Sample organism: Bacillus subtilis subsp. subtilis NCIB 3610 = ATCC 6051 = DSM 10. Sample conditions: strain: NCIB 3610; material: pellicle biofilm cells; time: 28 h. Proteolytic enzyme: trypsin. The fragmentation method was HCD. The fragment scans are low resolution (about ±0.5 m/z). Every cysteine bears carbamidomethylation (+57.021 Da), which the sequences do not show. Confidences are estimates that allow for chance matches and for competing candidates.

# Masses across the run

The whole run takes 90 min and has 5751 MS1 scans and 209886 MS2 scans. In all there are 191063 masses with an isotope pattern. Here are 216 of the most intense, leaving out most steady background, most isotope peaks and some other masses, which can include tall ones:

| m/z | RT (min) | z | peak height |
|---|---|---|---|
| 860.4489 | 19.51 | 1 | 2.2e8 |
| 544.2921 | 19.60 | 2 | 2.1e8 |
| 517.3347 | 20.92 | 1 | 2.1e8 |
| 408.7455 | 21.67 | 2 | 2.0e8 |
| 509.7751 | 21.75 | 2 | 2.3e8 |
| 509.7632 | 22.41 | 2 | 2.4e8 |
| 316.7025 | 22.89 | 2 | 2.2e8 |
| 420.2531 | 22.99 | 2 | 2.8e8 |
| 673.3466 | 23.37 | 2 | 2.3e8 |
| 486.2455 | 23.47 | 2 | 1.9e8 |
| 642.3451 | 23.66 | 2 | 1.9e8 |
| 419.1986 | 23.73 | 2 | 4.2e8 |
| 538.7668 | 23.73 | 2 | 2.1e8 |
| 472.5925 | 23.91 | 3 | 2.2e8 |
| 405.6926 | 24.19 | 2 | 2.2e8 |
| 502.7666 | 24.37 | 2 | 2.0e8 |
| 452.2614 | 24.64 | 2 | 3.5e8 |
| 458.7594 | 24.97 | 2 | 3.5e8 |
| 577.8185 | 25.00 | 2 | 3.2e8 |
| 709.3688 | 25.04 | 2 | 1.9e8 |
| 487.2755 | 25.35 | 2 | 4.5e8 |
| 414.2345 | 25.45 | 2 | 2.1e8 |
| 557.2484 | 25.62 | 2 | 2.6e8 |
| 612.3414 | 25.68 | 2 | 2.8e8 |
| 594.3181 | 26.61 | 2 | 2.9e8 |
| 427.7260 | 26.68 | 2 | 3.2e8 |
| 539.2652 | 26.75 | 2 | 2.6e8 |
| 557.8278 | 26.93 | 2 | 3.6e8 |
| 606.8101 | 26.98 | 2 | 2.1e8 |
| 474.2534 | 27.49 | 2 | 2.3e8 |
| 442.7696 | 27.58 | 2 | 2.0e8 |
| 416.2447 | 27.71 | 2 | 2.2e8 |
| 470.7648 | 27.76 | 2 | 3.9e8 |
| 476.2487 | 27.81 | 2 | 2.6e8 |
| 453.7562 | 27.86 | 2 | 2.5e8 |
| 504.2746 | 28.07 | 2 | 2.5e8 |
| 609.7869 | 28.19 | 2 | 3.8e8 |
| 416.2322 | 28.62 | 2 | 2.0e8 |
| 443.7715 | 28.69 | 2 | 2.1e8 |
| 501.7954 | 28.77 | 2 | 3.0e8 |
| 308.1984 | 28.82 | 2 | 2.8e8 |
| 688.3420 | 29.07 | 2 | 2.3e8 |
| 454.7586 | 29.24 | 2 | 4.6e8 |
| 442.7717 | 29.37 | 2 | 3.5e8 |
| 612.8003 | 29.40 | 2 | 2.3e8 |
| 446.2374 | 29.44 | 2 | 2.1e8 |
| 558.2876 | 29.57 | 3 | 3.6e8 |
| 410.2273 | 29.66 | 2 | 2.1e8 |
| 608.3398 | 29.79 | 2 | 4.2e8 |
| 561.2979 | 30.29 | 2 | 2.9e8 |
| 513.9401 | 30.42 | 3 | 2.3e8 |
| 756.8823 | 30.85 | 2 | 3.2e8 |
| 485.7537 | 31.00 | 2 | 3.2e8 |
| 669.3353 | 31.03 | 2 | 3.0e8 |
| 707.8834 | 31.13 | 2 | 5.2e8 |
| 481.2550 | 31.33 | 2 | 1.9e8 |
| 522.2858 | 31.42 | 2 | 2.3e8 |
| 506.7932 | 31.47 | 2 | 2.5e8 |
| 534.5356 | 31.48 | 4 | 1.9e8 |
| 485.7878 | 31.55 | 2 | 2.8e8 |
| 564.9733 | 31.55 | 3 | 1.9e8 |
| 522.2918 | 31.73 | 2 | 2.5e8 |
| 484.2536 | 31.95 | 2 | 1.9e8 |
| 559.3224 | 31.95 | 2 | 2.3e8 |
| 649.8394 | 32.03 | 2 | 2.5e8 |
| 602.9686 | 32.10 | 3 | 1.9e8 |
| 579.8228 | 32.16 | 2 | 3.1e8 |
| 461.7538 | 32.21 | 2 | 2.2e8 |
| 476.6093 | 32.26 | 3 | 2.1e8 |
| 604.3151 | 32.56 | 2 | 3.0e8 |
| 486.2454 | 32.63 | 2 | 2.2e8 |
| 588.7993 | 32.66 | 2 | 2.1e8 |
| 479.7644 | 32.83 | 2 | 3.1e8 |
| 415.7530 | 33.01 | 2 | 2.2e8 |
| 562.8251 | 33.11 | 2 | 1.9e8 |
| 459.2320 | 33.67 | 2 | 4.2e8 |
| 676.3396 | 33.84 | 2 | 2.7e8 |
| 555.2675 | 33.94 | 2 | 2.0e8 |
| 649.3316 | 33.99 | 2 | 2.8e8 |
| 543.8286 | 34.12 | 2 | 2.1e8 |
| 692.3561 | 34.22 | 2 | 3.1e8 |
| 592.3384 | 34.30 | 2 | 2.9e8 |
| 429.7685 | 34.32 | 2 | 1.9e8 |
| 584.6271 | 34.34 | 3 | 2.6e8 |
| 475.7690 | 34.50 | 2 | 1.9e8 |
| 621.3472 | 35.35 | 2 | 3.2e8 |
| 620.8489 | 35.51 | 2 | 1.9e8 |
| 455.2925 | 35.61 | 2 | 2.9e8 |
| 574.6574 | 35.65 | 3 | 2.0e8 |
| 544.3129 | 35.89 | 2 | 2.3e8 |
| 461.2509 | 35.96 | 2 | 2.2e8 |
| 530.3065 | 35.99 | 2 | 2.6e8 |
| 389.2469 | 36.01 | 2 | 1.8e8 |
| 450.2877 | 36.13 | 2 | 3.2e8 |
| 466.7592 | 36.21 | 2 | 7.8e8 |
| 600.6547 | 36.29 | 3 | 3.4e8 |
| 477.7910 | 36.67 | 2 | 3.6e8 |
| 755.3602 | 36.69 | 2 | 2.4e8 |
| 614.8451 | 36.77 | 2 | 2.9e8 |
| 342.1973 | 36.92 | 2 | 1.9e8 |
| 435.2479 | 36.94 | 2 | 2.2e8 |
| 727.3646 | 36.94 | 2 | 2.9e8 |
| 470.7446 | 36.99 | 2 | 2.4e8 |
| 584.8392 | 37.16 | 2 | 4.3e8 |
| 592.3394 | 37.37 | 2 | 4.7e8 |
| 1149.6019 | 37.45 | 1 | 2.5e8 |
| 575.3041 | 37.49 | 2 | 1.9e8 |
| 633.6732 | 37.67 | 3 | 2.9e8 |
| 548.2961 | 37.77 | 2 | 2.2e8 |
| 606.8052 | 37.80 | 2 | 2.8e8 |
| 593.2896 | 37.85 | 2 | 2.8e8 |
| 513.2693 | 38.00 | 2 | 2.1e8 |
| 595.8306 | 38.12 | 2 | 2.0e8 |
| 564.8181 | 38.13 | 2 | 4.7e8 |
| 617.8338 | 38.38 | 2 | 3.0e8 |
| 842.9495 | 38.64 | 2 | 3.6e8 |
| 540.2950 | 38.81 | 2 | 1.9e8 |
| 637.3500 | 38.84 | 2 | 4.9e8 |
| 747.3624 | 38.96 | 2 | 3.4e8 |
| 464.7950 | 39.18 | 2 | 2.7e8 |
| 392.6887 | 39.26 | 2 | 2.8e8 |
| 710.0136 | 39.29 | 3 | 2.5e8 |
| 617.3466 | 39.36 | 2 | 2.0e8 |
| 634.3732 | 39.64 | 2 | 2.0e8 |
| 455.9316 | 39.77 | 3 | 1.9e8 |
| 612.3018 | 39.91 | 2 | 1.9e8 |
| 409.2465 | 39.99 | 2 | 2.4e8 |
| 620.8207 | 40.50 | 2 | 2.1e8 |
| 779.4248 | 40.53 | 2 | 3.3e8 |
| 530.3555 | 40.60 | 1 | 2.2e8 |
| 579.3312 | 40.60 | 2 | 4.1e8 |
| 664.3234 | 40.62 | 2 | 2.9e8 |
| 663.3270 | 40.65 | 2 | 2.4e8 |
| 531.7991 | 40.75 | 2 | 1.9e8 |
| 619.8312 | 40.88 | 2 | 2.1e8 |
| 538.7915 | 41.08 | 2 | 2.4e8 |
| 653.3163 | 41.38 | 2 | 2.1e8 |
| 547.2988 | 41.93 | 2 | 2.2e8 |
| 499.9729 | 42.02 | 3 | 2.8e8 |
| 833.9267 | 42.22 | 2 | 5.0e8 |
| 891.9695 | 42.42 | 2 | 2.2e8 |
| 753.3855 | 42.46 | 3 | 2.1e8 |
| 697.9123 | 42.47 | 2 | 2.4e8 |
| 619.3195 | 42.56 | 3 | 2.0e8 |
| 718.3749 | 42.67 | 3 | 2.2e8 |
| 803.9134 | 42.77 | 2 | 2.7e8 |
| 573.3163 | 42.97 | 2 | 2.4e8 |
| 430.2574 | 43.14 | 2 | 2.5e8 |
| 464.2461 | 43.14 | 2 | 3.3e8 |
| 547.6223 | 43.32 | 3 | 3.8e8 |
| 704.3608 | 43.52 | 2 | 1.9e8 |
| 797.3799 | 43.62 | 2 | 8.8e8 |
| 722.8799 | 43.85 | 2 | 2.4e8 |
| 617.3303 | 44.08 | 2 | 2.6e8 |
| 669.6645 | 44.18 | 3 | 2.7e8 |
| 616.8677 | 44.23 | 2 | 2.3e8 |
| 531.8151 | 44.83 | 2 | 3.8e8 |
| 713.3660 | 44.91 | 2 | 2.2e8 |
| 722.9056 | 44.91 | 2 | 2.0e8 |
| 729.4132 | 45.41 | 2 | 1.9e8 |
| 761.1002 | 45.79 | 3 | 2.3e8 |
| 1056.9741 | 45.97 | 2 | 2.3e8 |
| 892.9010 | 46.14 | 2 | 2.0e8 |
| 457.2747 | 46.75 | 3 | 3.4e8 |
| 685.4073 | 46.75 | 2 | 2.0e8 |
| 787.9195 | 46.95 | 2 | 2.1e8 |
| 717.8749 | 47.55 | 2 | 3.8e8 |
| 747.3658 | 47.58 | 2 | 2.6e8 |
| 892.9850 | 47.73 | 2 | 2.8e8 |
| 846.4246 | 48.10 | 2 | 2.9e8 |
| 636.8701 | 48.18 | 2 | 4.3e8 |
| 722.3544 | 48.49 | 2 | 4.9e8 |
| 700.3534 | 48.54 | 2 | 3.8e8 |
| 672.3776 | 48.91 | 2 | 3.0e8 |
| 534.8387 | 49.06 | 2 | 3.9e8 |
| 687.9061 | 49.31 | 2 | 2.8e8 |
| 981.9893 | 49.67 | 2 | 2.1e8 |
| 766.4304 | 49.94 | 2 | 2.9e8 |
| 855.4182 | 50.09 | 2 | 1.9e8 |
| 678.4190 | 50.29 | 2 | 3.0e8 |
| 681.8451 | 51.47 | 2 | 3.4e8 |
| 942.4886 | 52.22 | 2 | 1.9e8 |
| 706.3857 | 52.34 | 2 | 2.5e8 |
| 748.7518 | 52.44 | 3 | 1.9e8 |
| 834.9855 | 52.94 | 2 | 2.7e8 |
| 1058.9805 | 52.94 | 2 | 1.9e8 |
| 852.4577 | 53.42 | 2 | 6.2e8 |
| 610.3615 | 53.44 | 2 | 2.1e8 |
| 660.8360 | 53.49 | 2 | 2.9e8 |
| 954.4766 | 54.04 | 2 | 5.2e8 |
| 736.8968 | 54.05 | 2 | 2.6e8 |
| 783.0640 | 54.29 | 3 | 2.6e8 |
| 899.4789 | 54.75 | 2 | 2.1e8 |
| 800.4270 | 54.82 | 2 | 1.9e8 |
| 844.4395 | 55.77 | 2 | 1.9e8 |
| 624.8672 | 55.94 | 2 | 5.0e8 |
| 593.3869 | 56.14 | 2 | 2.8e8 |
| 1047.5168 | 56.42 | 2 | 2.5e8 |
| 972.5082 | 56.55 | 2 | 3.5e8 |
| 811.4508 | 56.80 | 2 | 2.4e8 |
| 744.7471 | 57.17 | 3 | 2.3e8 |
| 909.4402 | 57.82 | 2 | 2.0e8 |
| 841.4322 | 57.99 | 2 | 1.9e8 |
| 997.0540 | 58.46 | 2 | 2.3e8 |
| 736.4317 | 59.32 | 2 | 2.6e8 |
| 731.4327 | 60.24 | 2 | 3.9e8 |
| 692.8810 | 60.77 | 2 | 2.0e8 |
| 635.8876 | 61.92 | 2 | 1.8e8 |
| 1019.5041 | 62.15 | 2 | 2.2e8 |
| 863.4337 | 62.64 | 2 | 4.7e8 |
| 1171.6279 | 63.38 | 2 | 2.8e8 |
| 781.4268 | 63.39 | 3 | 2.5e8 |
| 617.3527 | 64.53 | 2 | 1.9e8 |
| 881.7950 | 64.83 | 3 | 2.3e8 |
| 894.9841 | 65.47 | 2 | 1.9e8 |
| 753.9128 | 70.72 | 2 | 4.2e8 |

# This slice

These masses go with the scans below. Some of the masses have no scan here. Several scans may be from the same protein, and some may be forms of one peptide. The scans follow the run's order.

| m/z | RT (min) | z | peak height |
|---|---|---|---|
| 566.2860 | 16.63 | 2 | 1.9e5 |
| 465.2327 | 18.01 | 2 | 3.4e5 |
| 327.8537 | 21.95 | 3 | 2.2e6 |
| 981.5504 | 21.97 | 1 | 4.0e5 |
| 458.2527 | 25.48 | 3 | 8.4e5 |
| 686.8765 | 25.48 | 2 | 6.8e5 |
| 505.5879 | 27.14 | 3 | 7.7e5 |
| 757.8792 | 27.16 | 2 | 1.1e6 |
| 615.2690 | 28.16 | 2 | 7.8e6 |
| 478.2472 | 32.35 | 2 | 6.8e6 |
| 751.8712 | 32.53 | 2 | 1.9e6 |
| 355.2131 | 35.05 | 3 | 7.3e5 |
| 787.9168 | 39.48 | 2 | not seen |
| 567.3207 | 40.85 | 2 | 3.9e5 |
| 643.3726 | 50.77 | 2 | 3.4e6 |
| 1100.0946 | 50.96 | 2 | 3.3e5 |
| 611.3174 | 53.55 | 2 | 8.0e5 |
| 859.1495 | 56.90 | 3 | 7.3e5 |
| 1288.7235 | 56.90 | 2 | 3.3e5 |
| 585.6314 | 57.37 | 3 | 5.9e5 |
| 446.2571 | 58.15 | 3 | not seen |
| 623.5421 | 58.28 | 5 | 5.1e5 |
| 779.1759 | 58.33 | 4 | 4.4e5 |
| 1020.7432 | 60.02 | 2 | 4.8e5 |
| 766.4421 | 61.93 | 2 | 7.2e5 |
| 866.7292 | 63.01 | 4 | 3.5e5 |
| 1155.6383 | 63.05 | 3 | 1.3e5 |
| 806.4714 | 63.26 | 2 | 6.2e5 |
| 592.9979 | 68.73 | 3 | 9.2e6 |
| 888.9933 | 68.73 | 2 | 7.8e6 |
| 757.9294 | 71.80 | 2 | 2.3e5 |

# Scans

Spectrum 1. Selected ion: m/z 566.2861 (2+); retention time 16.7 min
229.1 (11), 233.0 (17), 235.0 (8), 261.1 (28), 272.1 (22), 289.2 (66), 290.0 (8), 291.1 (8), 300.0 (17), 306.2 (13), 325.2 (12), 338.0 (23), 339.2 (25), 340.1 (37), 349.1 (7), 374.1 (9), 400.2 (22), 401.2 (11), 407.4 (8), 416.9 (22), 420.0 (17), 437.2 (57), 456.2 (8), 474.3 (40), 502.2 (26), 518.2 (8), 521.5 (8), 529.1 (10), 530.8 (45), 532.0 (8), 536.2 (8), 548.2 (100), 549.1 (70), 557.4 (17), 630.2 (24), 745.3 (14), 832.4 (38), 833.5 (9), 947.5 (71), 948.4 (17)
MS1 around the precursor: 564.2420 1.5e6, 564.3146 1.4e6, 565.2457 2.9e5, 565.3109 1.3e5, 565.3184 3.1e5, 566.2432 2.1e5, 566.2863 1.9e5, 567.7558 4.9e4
Marked peaks: y3 +KPR 400.2, y4 +E 529.1, y5 +T 630.2, y6 +D 745.3, y7 +S 832.4, y7++ 416.9, y8 +D 947.5, y8++ 474.3, y9++ +L 530.8, b3 +ALD 300.0, b5 +SD 502.2, y2 or a3 272.1, precursor-H2O++ 557.4, y7 isotope 833.5, y8 isotope 948.4
Rank 1: ALDSDTEKPR, 99%
Source protein: Putative sigma L-dependent transcriptional regulator YplP (yplP, P54156)

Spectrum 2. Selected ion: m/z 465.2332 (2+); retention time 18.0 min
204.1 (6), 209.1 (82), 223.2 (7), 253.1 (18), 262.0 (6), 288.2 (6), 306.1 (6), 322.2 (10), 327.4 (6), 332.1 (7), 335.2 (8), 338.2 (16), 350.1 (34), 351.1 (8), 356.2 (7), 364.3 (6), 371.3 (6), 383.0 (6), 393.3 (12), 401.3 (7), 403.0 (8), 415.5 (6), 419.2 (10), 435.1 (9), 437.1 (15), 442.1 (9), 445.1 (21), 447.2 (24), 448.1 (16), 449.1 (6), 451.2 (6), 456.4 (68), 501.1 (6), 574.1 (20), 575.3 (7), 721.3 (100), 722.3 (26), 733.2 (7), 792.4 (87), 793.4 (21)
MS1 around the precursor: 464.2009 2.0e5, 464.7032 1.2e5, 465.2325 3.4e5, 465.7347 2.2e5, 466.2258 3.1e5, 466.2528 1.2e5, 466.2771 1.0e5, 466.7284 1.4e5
Marked peaks: y4 445.1, y4++ 223.2, y5 +E 574.1, y6 +F 721.3, y7 +A 792.4, b2 +HA 209.1, b3 +F 356.2, y3-NH3 371.3, b3-H2O 338.2, precursor-H2O++ 456.4, y5 isotope 575.3, y6 isotope 722.3, y7 isotope 793.4
Rank 1: HAFEGNVR, 95%
Source protein: Putative sigma L-dependent transcriptional regulator YplP (yplP, P54156)

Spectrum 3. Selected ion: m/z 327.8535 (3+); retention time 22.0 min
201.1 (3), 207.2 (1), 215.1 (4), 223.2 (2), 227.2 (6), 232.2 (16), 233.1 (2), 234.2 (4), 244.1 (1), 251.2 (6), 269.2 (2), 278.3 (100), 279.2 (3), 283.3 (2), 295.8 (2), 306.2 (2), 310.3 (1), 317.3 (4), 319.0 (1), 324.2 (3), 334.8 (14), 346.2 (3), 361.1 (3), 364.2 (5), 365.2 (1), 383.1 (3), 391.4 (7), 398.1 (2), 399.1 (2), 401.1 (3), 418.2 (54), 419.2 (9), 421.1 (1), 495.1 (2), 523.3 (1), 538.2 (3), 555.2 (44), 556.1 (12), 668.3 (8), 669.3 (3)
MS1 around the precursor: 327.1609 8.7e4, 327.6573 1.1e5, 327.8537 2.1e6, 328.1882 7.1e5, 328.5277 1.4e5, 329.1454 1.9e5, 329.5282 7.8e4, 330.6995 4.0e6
Marked peaks: y2 +GR 232.2, y3 +E 361.1, y4 +G 418.2, y5 +H 555.2, y5++ 278.3, y6 +I 668.3, y6++ 334.8, y7++ +I 391.4, b2 +SI 201.1, y2-NH3 215.1, y4-NH3 401.1, y5-NH3 538.2, y4 isotope 419.2, y5 isotope 556.1, y6 isotope 669.3
Rank 1: SIIIHGEGR, 99%
Source protein: Probable enoyl-CoA hydratase (fadB, P94549)

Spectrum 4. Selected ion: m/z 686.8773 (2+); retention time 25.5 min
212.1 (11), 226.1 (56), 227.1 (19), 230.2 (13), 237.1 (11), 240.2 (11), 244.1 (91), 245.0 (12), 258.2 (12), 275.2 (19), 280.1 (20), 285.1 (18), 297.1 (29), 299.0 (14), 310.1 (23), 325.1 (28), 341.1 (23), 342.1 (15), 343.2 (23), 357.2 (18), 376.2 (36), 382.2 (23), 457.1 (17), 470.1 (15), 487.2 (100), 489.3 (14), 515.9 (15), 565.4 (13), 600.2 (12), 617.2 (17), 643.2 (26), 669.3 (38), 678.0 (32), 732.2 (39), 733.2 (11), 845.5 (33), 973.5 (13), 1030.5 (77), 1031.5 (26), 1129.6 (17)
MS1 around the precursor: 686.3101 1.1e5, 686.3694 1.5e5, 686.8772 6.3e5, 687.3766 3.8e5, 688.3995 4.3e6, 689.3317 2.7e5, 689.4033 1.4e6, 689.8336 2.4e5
Marked peaks: y2 +KK 275.2, y3 +T 376.2, y4 +I 489.3, y6 +DQ 732.2, y7 +I 845.5, y8 +Q 973.5, y8++ 487.2, y9 +G 1030.5, y9++ 515.9, y10 +V 1129.6, y10++ 565.4, b2 +EN 244.1, b3 +V 343.2, y2-NH3 258.2, b2-H2O 226.1, b3-H2O 325.1, b4-H2O 382.2, precursor-H2O++ 678.0, y6 isotope 733.2, y9 isotope 1031.5
Rank 1: ENVGQIDQITKK, 99%
Source protein: Putative sensory transducer protein YfmS (yfmS, O06477)

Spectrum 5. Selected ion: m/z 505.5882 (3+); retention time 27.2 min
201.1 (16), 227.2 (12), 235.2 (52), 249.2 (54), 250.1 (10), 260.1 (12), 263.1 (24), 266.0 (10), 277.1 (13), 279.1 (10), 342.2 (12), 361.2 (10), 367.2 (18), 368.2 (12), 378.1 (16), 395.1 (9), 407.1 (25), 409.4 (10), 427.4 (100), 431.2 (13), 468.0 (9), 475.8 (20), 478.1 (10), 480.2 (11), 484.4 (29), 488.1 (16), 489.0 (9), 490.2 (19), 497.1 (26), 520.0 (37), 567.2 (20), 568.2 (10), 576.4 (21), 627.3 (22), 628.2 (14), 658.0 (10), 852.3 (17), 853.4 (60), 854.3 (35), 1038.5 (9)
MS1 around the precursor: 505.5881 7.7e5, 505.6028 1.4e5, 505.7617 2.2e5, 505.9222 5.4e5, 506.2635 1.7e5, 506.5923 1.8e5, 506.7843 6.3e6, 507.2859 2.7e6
Marked peaks: y2 +LK 260.1, y3 +T 361.2, y4 +E 490.2, y5 +H 627.3, y7 +PE 853.4, y7++ 427.4, y8++ +N 484.4, y9 +A 1038.5, y9++ 520.0, y10++ +I 576.4, y11++ +Y 658.0, b2 +EA 201.1, y7 isotope 854.3
Rank 1: EAYIANPEHETLK, 99%
Source protein: L-lysine 2,3-aminomutase (kamA, O34676)

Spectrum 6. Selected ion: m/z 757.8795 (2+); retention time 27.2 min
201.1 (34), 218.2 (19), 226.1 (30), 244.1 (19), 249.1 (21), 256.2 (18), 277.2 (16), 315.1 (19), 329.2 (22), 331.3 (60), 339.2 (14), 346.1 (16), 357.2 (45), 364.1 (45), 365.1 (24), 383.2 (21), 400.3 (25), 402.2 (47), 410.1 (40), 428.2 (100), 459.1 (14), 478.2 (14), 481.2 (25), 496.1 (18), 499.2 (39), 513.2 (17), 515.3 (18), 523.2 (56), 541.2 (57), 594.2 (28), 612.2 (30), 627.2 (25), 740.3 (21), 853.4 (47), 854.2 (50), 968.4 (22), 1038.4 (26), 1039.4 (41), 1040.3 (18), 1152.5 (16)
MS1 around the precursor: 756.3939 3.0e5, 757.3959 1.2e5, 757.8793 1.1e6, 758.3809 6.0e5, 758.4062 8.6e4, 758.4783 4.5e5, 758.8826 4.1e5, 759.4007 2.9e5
Same neutral mass as scan 5, in a different charge state and at about the same time. Shared peaks include scan 5's b2, y5, y7 and y9.
Marked peaks: y5 627.2, y7 +PE 853.4, y9 +AN 1038.4, b2 +EA 201.1, b3 +Y 364.1, b9++ 513.2, b3-H2O 346.1, b4-H2O 459.1
Rank 1: EAYIANPEHETLK, 90%
Source protein: L-lysine 2,3-aminomutase (kamA, O34676)

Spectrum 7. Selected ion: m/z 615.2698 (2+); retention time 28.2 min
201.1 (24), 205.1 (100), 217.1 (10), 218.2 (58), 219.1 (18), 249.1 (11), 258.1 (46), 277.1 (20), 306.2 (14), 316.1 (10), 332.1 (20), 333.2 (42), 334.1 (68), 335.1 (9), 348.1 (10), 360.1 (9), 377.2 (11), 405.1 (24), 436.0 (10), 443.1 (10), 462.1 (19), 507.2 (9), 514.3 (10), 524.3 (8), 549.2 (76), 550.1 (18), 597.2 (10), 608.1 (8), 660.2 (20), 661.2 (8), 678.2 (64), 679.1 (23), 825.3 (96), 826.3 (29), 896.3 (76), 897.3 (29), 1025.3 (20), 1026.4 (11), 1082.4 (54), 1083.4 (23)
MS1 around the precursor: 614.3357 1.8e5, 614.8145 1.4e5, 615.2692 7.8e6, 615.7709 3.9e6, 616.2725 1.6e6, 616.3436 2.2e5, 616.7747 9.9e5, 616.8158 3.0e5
Marked peaks: y2 +AK 218.2, y3 +D 333.2, y4 +E 462.1, y5 +S 549.2, y6 +E 678.2, y7 +F 825.3, y8 +A 896.3, y9 +E 1025.3, y10 +G 1082.4, b2 +FG 205.1, b3 +E 334.1, b4 +A 405.1, y2-NH3 201.1, y6-H2O 660.2, a3 306.2, a4 377.2, a5 524.3, y3-NH3 or b3-H2O 316.1, y5 isotope 550.1, y6 isotope 679.1, y7 isotope 826.3, y9 isotope 1026.4
Rank 1: FGEAFESEDAK, 99%
Source protein: Probable enoyl-CoA hydratase (fadB, P94549)

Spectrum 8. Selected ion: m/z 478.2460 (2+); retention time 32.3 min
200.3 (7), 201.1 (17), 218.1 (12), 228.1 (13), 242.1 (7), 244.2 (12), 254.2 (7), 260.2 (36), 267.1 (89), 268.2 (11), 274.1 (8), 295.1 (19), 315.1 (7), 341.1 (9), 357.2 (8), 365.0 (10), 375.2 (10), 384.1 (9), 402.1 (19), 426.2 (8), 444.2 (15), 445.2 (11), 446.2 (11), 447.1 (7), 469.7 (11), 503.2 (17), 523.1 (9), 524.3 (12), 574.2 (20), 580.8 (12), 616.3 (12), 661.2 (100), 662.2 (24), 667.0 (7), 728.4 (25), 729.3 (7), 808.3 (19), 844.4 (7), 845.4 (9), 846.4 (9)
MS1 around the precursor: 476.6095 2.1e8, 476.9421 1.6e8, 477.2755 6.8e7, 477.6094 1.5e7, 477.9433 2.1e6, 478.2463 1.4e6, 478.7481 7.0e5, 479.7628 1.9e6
Marked peaks: y2 +IK 260.2, y3 +D 375.2, y4 +A 446.2, y5 +G 503.2, y6 +A 574.2, y7 +S 661.2, y8 +F 808.3, b2 +FF 295.1, y2-H2O 242.1, y3-H2O 357.2, a2 267.1, y7 isotope 662.2
Rank 1: FFSAGADIK, 90%
Source protein: Probable enoyl-CoA hydratase (fadB, P94549)

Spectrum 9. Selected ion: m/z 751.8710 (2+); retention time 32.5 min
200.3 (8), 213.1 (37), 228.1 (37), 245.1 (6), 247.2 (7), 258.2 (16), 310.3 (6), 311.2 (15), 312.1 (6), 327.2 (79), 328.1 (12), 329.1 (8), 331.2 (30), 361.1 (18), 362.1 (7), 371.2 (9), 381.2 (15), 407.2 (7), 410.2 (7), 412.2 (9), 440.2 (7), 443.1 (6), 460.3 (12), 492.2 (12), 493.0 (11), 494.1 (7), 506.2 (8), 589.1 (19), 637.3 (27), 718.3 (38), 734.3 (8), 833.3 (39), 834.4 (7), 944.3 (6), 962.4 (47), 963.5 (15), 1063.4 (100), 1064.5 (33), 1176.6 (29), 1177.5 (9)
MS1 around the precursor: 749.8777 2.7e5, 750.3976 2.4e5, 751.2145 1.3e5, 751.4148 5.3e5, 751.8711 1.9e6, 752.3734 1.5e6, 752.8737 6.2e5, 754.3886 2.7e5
Marked peaks: y3 +GVR 331.2, y4 +E 460.3, y6 +EE 718.3, y7 +D 833.3, y8 +E 962.4, y9 +T 1063.4, y10 +L 1176.6, b2 +VI 213.1, b3 +N 327.2, b4 +L 440.2, y4-NH3 443.1, y8-H2O 944.3, b3-NH3 310.3, a4 412.2, y5 or y10++ 589.1, y7 isotope 834.4, y8 isotope 963.5, y9 isotope 1064.5, y10 isotope 1177.5
Rank 1: VINLTEDEEEGVR, 99%
Source protein: L-lysine 2,3-aminomutase (kamA, O34676)

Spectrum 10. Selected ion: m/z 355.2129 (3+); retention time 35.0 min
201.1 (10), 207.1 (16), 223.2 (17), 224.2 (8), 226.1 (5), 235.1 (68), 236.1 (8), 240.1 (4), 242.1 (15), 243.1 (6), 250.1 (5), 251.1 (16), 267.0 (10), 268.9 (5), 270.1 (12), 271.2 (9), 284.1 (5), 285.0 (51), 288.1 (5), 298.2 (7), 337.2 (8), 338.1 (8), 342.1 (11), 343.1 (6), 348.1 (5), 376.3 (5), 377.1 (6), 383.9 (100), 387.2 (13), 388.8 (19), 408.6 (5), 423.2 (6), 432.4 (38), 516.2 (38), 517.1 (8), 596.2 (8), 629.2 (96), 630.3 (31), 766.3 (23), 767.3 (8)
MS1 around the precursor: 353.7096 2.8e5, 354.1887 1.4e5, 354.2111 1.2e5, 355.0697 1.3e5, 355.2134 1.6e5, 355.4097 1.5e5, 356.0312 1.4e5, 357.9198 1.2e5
Marked peaks: y2 +IR 288.1, y3 +V 387.2, y4 +E 516.2, y5 +L 629.2, y6 +H 766.3, y6++ 383.9, y7++ +P 432.4, b2 +SI 201.1, b3 +P 298.2, b7++ 388.8, y7-H2O++ 423.2, a3 or y2-H2O 270.1, y4 isotope 517.1, y5 isotope 630.3, y6 isotope 767.3
Rank 1: SIPHLEVIR, 99%
Source protein: L-lysine 2,3-aminomutase (kamA, O34676)

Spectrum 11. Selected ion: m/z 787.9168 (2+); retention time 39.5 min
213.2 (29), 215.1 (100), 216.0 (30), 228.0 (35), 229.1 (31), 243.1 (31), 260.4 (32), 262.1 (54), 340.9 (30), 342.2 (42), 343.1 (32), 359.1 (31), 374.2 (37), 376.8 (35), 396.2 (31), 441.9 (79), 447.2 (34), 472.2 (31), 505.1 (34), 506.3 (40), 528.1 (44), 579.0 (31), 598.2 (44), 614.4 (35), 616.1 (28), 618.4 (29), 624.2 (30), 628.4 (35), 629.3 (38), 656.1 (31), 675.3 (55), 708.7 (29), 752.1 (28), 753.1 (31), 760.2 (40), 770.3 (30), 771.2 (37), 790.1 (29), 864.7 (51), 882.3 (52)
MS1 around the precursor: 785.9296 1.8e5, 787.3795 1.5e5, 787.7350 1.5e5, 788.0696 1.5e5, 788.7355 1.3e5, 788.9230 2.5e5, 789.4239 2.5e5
Marked peaks: none
Rank 1: unknown

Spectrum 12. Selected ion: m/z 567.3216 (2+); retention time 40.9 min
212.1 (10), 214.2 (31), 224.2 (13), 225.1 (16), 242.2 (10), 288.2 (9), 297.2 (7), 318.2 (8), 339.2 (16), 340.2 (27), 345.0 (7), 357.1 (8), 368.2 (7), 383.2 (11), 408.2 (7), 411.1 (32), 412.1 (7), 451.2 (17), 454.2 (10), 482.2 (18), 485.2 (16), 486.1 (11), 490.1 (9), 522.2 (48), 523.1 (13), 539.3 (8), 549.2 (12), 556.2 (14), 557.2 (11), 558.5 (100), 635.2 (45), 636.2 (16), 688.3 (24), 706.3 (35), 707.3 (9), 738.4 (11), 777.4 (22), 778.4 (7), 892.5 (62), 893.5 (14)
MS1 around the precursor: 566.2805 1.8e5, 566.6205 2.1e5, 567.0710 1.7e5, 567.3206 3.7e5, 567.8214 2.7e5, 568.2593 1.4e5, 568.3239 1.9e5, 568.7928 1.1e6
Marked peaks: y2 +IR 288.2, y3 +Y 451.2, y4 +A 522.2, y5 +I 635.2, y5++ 318.2, y6 +A 706.3, y7 +A 777.4, y8 +D 892.5, b2 +QL 242.2, b3 +D 357.1, b2-H2O 224.2, b2-NH3 225.1, b3-H2O 339.2, b3-NH3 340.2, b4-NH3 411.1, b5-NH3 482.2, a2 214.2, precursor-H2O++ 558.5, b4-NH3 isotope 412.1, y4 isotope 523.1, y5 isotope 636.2, y6 isotope 707.3, y7 isotope 778.4, y8 isotope 893.5
Rank 1: QLDAAIAYIR, 99%
Source protein: L-lysine 2,3-aminomutase (kamA, O34676)

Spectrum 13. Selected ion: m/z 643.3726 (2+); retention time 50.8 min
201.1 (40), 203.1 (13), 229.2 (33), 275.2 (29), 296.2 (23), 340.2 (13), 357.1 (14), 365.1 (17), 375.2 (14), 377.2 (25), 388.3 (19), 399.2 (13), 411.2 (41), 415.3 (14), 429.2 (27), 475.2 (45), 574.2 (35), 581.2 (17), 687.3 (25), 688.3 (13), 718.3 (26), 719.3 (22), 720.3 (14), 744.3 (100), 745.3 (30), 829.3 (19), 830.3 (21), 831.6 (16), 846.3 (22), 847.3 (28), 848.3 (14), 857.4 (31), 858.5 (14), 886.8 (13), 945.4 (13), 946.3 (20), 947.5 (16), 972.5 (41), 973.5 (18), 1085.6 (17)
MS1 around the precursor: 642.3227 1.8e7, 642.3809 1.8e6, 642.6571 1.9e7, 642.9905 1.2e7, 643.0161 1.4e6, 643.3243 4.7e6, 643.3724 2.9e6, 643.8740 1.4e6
Marked peaks: y3 +GAK 275.2, y4 +I 388.3, y5 +S 475.2, y6 +V 574.2, y7 +L 687.3, y8 +G 744.3, y9 +L 857.4, y10 +D 972.5, y11 +L 1085.6, b2 +EA 201.1, b4 +LD 429.2, b3-H2O 296.2, b4-H2O 411.2, b6-H2O 581.2, y7 isotope 688.3, y8 isotope 745.3, y9 isotope 858.5, y10 isotope 973.5
Rank 1: EALDLGLVSIGAK, 99%
Source protein: Probable enoyl-CoA hydratase (fadB, P94549)

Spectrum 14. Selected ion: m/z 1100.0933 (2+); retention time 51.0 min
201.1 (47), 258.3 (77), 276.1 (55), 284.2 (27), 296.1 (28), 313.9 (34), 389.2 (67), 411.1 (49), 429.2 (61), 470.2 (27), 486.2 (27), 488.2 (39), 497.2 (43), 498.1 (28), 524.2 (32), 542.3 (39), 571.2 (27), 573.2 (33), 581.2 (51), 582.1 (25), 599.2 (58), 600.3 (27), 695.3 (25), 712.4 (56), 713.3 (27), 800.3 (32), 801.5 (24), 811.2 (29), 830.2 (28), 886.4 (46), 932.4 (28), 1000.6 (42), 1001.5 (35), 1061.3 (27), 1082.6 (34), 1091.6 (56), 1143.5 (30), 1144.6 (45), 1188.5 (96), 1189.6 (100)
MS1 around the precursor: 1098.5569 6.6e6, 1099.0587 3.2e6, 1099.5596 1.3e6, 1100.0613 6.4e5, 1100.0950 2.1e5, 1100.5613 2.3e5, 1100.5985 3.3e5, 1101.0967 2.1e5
Compared with scan 13, the neutral mass is about 913.44 Da heavier. Recurring here: scan 13's b2 and b4. Moved by the same mass: that scan's y3 to 1188.5 (y11 here).
Marked peaks: y2 +EK 276.1, y3 +I 389.2, y4 +V 488.2, y8 932.4, y11 +GAK 1188.5, b2 +EA 201.1, b4 +LD 429.2, b5 +L 542.3, b6 +G 599.2, b7 +L 712.4, b8 +V 811.2, y4-H2O 470.2, b3-H2O 296.1, b4-H2O 411.1, b5-H2O 524.2, b6-H2O 581.2, a6 571.2, y13++ or b7-NH3 695.3, b6-H2O isotope 582.1, b7 isotope 713.3
Rank 1: EALDLGLVSIGAKDEAEVIEK, 99%
Source protein: Probable enoyl-CoA hydratase (fadB, P94549)

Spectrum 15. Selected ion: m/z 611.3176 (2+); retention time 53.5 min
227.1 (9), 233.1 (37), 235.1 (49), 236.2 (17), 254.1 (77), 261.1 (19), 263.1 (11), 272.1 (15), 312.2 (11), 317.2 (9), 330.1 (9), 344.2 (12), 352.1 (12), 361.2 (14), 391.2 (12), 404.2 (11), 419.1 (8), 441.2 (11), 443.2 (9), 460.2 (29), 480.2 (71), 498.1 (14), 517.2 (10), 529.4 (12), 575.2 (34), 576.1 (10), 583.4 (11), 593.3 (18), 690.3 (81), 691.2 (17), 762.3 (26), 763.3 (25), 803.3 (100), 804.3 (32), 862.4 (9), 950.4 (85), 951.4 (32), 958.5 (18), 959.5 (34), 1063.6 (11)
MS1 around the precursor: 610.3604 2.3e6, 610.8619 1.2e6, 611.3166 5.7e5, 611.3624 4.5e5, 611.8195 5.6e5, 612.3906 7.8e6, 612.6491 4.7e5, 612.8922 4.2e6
Marked peaks: y2 +WR 361.2, y3 +V 460.2, y4 +D 575.2, y5 +D 690.3, y6 +L 803.3, y7 +F 950.4, y8 +L 1063.6, b3 +GTL 272.1, b4 +F 419.1, b7 +LDD 762.3, y2-NH3 344.2, y3-NH3 443.2, b3-H2O 254.1, a4 391.2, y4 isotope 576.1, y5 isotope 691.2, y6 isotope 804.3, y7 isotope 951.4
Rank 1: GTLFLDDVWR, 99%
Source protein: Putative sigma L-dependent transcriptional regulator YplP (yplP, P54156)

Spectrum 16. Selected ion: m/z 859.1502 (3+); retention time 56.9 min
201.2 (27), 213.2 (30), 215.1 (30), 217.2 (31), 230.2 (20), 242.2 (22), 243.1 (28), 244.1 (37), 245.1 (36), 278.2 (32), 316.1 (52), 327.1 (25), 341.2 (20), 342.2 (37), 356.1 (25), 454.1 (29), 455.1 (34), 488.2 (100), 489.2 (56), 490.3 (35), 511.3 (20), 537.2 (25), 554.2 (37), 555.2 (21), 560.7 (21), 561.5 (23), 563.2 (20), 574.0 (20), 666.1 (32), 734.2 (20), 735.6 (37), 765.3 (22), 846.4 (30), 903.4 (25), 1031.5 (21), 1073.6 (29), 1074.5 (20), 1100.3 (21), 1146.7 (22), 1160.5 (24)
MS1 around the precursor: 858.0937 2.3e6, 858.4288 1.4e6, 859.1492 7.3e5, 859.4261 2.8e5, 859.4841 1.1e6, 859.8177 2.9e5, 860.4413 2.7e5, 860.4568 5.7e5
Marked peaks: y2 +MK 278.2, y4 +PI 488.2, y8 903.4, y10 +GI 1073.6, b2 +LV 213.2, b3 +N 327.1, b5 +AG 455.1, b6 +V 554.2, b12++ 560.7, b11-H2O 1031.5, b6-NH3 or y10++ 537.2, y10 isotope 1074.5
Rank 1: LVNAGVPVGNQAVVLAGINDSVPIMK, 90%
Source protein: L-lysine 2,3-aminomutase (kamA, O34676)

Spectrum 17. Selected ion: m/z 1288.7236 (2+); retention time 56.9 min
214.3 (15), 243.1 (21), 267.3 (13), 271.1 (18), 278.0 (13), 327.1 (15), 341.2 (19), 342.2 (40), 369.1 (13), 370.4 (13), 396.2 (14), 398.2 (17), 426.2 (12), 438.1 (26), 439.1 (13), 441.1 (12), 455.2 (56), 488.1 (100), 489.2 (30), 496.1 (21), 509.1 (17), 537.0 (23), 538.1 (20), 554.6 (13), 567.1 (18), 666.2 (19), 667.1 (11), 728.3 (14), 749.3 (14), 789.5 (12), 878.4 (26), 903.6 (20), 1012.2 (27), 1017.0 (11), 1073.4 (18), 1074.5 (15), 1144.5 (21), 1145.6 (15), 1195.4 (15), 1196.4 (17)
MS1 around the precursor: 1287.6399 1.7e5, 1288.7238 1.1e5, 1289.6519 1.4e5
Marked peaks: y2 +MK 278.0, y4 +PI 488.1, y10 1073.4, y11 +A 1144.5, y14++ +VVL 728.3, b3 +LVN 327.1, b4 +A 398.2, b5 +G 455.2, b5-NH3 438.1, y7 or b9-H2O 789.5, y4 isotope 489.2, y10 isotope 1074.5, y11 isotope 1145.6
Rank 1: LVNAGVPVGNQAVVLAGINDSVPIMK selected as M+1, 85%
Source protein: L-lysine 2,3-aminomutase (kamA, O34676)

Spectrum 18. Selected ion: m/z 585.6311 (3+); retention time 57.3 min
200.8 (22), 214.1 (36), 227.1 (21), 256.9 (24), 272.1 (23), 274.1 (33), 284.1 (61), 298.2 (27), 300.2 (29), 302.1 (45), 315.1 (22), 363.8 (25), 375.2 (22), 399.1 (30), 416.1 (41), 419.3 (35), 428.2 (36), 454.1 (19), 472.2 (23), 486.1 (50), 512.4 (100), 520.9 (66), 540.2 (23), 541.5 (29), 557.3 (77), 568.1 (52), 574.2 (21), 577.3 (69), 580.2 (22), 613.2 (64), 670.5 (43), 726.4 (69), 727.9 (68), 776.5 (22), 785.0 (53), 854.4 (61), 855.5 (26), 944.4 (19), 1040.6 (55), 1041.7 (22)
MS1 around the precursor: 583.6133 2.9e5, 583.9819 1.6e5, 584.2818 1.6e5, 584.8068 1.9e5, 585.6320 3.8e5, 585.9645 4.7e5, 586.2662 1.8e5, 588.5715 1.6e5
Marked peaks: y2 +VR 274.1, y3 +T 375.2, y4 +H 512.4, y4++ 256.9, y5 +T 613.2, y6 +L 726.4, y6++ 363.8, y7 +Q 854.4, y7++ 428.2, y8 +W 1040.6, y8++ 520.9, y9++ +L 577.3, y10++ +W 670.5, y11++ +D 727.9, y12++ +N 785.0, b3 +WND 416.1, b2-NH3 284.1, b3-NH3 399.1, a4 574.2, y7 isotope 855.5, y8 isotope 1041.7
Rank 1: WNDWLWQLTHTVR, 99%
Source protein: L-lysine 2,3-aminomutase (kamA, O34676)

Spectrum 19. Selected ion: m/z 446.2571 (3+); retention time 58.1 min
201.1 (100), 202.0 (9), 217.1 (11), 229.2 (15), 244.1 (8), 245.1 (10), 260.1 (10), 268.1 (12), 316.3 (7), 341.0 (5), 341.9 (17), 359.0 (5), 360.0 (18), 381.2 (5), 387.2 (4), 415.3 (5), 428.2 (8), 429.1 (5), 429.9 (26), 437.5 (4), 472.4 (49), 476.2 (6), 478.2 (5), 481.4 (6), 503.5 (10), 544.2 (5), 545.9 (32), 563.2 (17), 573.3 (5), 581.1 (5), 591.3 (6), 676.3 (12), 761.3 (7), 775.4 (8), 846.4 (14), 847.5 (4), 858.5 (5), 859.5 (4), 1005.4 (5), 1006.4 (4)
Marked peaks: none
Rank 1: no reliable match

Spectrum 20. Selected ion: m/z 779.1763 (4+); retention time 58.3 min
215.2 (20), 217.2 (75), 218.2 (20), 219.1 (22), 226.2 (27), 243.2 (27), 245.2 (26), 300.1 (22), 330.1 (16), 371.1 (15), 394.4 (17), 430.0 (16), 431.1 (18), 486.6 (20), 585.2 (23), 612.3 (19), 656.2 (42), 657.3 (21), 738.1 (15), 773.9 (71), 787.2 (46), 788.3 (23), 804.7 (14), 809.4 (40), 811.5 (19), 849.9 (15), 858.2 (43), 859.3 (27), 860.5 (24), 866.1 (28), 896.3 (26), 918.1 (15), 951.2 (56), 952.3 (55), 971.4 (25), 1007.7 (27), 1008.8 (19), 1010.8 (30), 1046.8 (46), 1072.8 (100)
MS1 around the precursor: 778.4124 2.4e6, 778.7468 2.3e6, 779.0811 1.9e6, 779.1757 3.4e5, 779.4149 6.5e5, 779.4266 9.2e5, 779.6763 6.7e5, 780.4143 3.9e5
Marked peaks: y4 585.2, y5 +A 656.2, y6 +M 787.2, y6++ 394.4, y7 +A 858.2, y7++ 430.0, y8 +L 971.4, b2 +IE 243.2, b3 +S 330.1, b14++ 738.1, b15++ +A 773.9, b16++ +A 809.4, b20++ 951.2, b21++ +L 1007.7, y16-H2O++ 811.5, a2 215.2, y5 isotope 657.3, y6 isotope 788.3, y7 isotope 859.3
Rank 1: IESFPKPIIAAIHGAALGGGLELAMACHIR, 90%
Source protein: Probable enoyl-CoA hydratase (fadB, P94549)

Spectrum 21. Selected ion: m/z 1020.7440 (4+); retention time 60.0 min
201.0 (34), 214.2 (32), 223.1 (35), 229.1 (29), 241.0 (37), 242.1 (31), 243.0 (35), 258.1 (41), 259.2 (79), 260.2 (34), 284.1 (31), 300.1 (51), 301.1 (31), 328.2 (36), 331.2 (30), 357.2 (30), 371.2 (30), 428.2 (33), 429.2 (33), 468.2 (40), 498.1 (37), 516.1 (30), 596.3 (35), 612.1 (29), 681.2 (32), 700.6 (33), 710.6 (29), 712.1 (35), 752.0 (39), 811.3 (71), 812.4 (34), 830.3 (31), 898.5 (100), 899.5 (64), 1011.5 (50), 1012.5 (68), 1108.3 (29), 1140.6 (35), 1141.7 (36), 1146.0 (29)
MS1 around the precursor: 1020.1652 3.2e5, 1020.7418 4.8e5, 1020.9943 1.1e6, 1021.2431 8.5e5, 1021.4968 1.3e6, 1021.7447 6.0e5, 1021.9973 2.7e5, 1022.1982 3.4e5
Marked peaks: y3 +LAK 331.2, y4 +H 468.2, y5 +Q 596.3, y8 +GSA 811.3, y9 +S 898.5, y10 +I 1011.5, y11 +E 1140.6, y32+++ 1108.3, b3 +GLE 300.1, b5 +ES 516.1, b22-H2O++ 1146.0, y8 isotope 812.4, y9 isotope 899.5
Rank 1: GLEESIESIN[+0.9840]QHTDGQAAAVEQISATMQEISGSAQHLAK, 20%; alternatively GLEESIESINQHTDGQAAAVEQISATMQ[+0.9840]EISGSAQHLAK, 15%; alternatively GLEESIESINQHTDGQ[+0.9840]AAAVEQISATMQEISGSAQHLAK, 10%; alternatively GLEESIESINQ[+0.9840]HTDGQAAAVEQISATMQEISGSAQHLAK, 10%
The peaks do not settle the modification site.
Source protein: Putative sensory transducer protein YfmS (yfmS, O06477), if the peptide is right

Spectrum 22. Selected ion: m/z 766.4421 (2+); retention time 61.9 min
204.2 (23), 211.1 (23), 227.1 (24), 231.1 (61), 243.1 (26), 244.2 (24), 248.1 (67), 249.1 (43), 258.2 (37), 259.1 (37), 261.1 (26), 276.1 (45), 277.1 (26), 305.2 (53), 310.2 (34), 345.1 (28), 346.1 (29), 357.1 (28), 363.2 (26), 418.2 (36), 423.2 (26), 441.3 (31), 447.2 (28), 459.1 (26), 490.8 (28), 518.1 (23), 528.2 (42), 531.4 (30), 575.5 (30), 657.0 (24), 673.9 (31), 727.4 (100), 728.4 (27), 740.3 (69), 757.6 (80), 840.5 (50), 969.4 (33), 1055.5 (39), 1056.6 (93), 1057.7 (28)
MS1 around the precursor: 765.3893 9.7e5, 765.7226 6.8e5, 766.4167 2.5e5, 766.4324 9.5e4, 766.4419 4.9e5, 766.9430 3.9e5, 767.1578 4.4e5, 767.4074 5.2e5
Marked peaks: y2 +GK 204.2, y3 +T 305.2, y4 +I 418.2, y5 +L 531.4, y7 +PV 727.4, y8 +L 840.5, y9 +E 969.4, y10 +S 1056.6, b2 +QF 276.1, b3 +S 363.2, b2-H2O 258.2, b2-NH3 259.1, b3-H2O 345.1, b3-NH3 346.1, b4-NH3 459.1, a2 248.1, precursor-H2O++ 757.6, y7 isotope 728.4, y10 isotope 1057.7
Rank 1: QFSLSELPVLITGK, 99%
Source protein: Putative sigma L-dependent transcriptional regulator YplP (yplP, P54156)

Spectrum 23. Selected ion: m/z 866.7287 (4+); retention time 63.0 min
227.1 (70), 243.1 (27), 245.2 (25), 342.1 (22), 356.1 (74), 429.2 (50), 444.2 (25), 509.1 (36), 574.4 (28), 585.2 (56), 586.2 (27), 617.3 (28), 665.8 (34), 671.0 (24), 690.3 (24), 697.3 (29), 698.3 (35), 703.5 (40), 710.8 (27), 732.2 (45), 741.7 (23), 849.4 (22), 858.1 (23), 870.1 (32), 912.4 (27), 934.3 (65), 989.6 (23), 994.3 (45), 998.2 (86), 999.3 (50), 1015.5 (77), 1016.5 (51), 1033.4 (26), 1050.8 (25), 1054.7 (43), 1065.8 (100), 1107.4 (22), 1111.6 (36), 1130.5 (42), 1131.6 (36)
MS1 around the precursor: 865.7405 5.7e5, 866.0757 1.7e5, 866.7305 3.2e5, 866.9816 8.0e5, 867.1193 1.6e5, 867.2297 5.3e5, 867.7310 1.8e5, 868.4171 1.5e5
Marked peaks: y5 585.2, y6 +F 732.2, y9 +PSV 1015.5, y10 +D 1130.5, b4 444.2, b12++ 697.3, b16++ 870.1, b17++ +Q 934.3, b18++ +Q 998.2, b18+++ 665.8, b19++ +L 1054.7, b19+++ 703.5, b20++ +L 1111.6, b23+++ +IDP 849.4, y5 isotope 586.2, y9 isotope 1016.5, y10 isotope 1131.6
Rank 1: KSDIPLLTQHFLSNSGQQLLIDPSVFPVLEK, 90%
Source protein: Putative sigma L-dependent transcriptional regulator YplP (yplP, P54156)

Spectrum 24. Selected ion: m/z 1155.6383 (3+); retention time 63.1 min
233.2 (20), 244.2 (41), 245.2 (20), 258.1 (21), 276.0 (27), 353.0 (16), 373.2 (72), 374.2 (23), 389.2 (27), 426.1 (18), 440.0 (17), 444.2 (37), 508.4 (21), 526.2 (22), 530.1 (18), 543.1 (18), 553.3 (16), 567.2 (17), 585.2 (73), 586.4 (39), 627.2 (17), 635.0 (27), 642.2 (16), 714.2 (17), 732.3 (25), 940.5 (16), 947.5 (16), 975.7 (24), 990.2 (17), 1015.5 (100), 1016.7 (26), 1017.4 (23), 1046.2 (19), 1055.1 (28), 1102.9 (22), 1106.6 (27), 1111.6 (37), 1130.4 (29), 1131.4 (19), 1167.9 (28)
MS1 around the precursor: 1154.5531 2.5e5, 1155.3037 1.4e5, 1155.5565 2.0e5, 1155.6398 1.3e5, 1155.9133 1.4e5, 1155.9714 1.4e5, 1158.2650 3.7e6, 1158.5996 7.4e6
Marked peaks: y2 +EK 276.0, y3 +L 389.2, y5 +PV 585.2, y6 +F 732.3, y9 +PSV 1015.5, y9++ 508.4, y10 +D 1130.4, b4 444.2, b20++ 1111.6, b21++ +I 1167.9, y2-H2O 258.1, y6-H2O 714.2, b4-H2O 426.1, b10++ or y5-H2O 567.2, y9 isotope 1016.7, y10 isotope 1131.4
Rank 1: KSDIPLLTQHFLSNSGQQLLIDPSVFPVLEK selected as M+1, 40%; alternatively KSDIPLLTQHFLSN[+0.9840]SGQQLLIDPSVFPVLEK, 30%; alternatively KSDIPLLTQHFLSNSGQQ[+0.9840]LLIDPSVFPVLEK, 10%; alternatively KSDIPLLTQHFLSNSGQ[+0.9840]QLLIDPSVFPVLEK, 5%
Deamidation and a 13C precursor both add about 1 Da.
Source protein: Putative sigma L-dependent transcriptional regulator YplP (yplP, P54156)

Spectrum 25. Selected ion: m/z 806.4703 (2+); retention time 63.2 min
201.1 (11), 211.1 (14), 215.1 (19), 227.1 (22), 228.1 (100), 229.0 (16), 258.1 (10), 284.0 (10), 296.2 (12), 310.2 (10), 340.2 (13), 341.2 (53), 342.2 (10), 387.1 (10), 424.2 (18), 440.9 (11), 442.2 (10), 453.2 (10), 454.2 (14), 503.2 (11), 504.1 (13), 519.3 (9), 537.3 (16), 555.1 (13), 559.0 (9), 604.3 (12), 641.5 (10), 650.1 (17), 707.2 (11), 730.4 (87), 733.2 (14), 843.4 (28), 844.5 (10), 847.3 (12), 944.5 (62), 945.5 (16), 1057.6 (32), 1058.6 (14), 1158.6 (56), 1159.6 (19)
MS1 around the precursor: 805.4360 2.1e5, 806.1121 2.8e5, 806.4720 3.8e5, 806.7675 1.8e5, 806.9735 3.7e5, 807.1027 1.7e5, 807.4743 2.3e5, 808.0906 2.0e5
Marked peaks: y4 504.1, y6 +PE 730.4, y7 +L 843.4, y8 +T 944.5, y9 +L 1057.6, y10 +T 1158.6, b2 +LN 228.1, b3 +I 341.2, b4 +L 454.2, b2-NH3 211.1, b5-H2O 537.3, y7 isotope 844.5, y8 isotope 945.5, y9 isotope 1058.6, y10 isotope 1159.6
Rank 1: LNILTLTLPELSER, 99%
Source protein: Putative sigma L-dependent transcriptional regulator YplP (yplP, P54156)

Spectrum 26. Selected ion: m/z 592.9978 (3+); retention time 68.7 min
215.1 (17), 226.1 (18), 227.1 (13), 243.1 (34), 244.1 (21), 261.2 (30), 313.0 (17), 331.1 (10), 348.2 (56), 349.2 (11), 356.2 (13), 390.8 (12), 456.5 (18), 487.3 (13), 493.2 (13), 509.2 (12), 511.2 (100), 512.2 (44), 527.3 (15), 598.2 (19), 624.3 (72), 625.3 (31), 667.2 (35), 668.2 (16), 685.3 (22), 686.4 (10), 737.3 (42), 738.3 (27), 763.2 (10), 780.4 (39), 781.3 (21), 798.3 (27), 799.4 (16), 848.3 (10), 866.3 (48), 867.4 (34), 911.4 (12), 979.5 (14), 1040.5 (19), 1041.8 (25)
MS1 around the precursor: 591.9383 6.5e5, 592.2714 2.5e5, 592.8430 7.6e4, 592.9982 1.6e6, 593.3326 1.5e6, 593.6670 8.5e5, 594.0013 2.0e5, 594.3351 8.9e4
Marked peaks: y2 +NK 261.2, y3 +S 348.2, y4 +Y 511.2, y5 +L 624.3, y6 +L 737.3, y7 +E 866.3, y8 +L 979.5, b3 +SPQ 313.0, b5 +TL 527.3, b6 +A 598.2, b7 +S 685.3, b8 +L 798.3, b9 +L 911.4, b9++ 456.5, b10 +E 1040.5, y2-H2O 243.1, y3-NH3 331.1, y4-H2O 493.2, y7-H2O 848.3, b5-H2O 509.2, b7-H2O 667.2, b8-H2O++ 390.8, y4 isotope 512.2, y5 isotope 625.3, b7-H2O isotope 668.2, b7 isotope 686.4, b8 isotope 799.4, y7 isotope 867.4
Rank 1: SPQTLASLLELLYSNK, 99%
Source protein: Probable enoyl-CoA hydratase (fadB, P94549)

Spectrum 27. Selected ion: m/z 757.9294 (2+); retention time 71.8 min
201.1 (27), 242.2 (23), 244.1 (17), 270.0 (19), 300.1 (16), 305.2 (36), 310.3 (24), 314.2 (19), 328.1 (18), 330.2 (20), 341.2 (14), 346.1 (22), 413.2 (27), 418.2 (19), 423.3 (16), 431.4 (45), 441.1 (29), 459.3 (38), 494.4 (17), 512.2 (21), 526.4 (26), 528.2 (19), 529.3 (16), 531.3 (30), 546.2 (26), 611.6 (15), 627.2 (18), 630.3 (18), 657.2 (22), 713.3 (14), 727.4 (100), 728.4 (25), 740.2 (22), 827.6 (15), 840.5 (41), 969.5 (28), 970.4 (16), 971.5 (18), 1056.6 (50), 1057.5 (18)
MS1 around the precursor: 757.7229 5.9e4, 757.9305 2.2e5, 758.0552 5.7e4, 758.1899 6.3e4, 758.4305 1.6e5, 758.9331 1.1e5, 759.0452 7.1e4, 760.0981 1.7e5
Compared with scan 22, this peptide measures about 17.03 Da lighter. The peaks in common include scan 22's y3, y4, y5, y7, y8, y9 and y10. Moved by the same mass: that scan's b3 to 346.1.
Marked peaks: y3 +TGK 305.2, y4 +I 418.2, y5 +L 531.3, y6 +V 630.3, y7 +P 727.4, y8 +L 840.5, y9 +E 969.5, y10 +S 1056.6, b3 +[-17.0265]-QFS 346.1, b4 +L 459.3, b5 +S 546.2, b3-H2O 328.1, b4-H2O 441.1, b5-H2O 528.2, b6-H2O 657.2, y7 isotope 728.4, y9 isotope 970.4, y10 isotope 1057.5
Rank 1: [-17.0265]-QFSLSELPVLITGK, 99%
Source protein: Putative sigma L-dependent transcriptional regulator YplP (yplP, P54156)

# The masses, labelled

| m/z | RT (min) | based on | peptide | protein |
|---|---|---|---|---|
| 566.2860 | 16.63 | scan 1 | ALDSDTEKPR | yplP |
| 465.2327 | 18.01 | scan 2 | HAFEGNVR | yplP |
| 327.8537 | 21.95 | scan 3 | SIIIHGEGR | fadB |
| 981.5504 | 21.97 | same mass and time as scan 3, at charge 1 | SIIIHGEGR | fadB |
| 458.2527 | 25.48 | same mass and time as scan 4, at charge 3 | ENVGQIDQITKK | yfmS |
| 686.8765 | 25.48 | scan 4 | ENVGQIDQITKK | yfmS |
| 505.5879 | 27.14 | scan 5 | EAYIANPEHETLK | kamA |
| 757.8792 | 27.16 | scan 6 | EAYIANPEHETLK | kamA |
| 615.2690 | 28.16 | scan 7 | FGEAFESEDAK | fadB |
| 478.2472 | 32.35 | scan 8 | FFSAGADIK | fadB |
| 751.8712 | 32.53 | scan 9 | VINLTEDEEEGVR | kamA |
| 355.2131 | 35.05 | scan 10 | SIPHLEVIR | kamA |
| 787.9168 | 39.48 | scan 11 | unlabelled | - |
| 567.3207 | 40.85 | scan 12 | QLDAAIAYIR | kamA |
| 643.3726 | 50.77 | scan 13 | EALDLGLVSIGAK | fadB |
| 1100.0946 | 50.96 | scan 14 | EALDLGLVSIGAKDEAEVIEK | fadB |
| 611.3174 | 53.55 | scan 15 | GTLFLDDVWR | yplP |
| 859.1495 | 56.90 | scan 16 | LVNAGVPVGNQAVVLAGINDSVPIMK | kamA |
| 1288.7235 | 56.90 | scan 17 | LVNAGVPVGNQAVVLAGINDSVPIMK selected as M+1 | kamA |
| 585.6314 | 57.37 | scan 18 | WNDWLWQLTHTVR | kamA |
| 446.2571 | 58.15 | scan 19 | unlabelled | - |
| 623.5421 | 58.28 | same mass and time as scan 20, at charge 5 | IESFPKPIIAAIHGAALGGGLELAMACHIR | fadB |
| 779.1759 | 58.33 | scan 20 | IESFPKPIIAAIHGAALGGGLELAMACHIR | fadB |
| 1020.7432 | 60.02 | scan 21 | GLEESIESIN[+0.9840]QHTDGQAAAVEQISATMQEISGSAQHLAK (only a guess) | yfmS, if the peptide is right |
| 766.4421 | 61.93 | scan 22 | QFSLSELPVLITGK | yplP |
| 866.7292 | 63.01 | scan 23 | KSDIPLLTQHFLSNSGQQLLIDPSVFPVLEK | yplP |
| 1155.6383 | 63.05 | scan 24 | KSDIPLLTQHFLSNSGQQLLIDPSVFPVLEK selected as M+1 (uncertain) | yplP |
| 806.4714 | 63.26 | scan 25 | LNILTLTLPELSER | yplP |
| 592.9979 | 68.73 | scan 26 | SPQTLASLLELLYSNK | fadB |
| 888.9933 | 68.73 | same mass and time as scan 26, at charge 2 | SPQTLASLLELLYSNK | fadB |
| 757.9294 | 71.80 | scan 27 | [-17.0265]-QFSLSELPVLITGK | yplP |

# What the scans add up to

- Scans 1, 2, 15, 22, 23, 24, 25 and 27: 6 peptides of Putative sigma L-dependent transcriptional regulator YplP (yplP, P54156). These scans cover residues 29-42, 98-107, 119-128 and 150-202 of its 331 residues.
- Scans 3, 7, 8, 13, 14, 20 and 26: 7 peptides of Probable enoyl-CoA hydratase (fadB, P94549). These scans cover residues 48-65, 90-119, 169-189, 201-216 and 231-241 of its 258 residues.
- Scans 5, 6, 9, 10, 12, 16, 17 and 18: 6 peptides of L-lysine 2,3-aminomutase (kamA, O34676). These scans cover residues 26-38, 46-58, 158-167, 199-207, 257-282 and 428-440 of its 471 residues.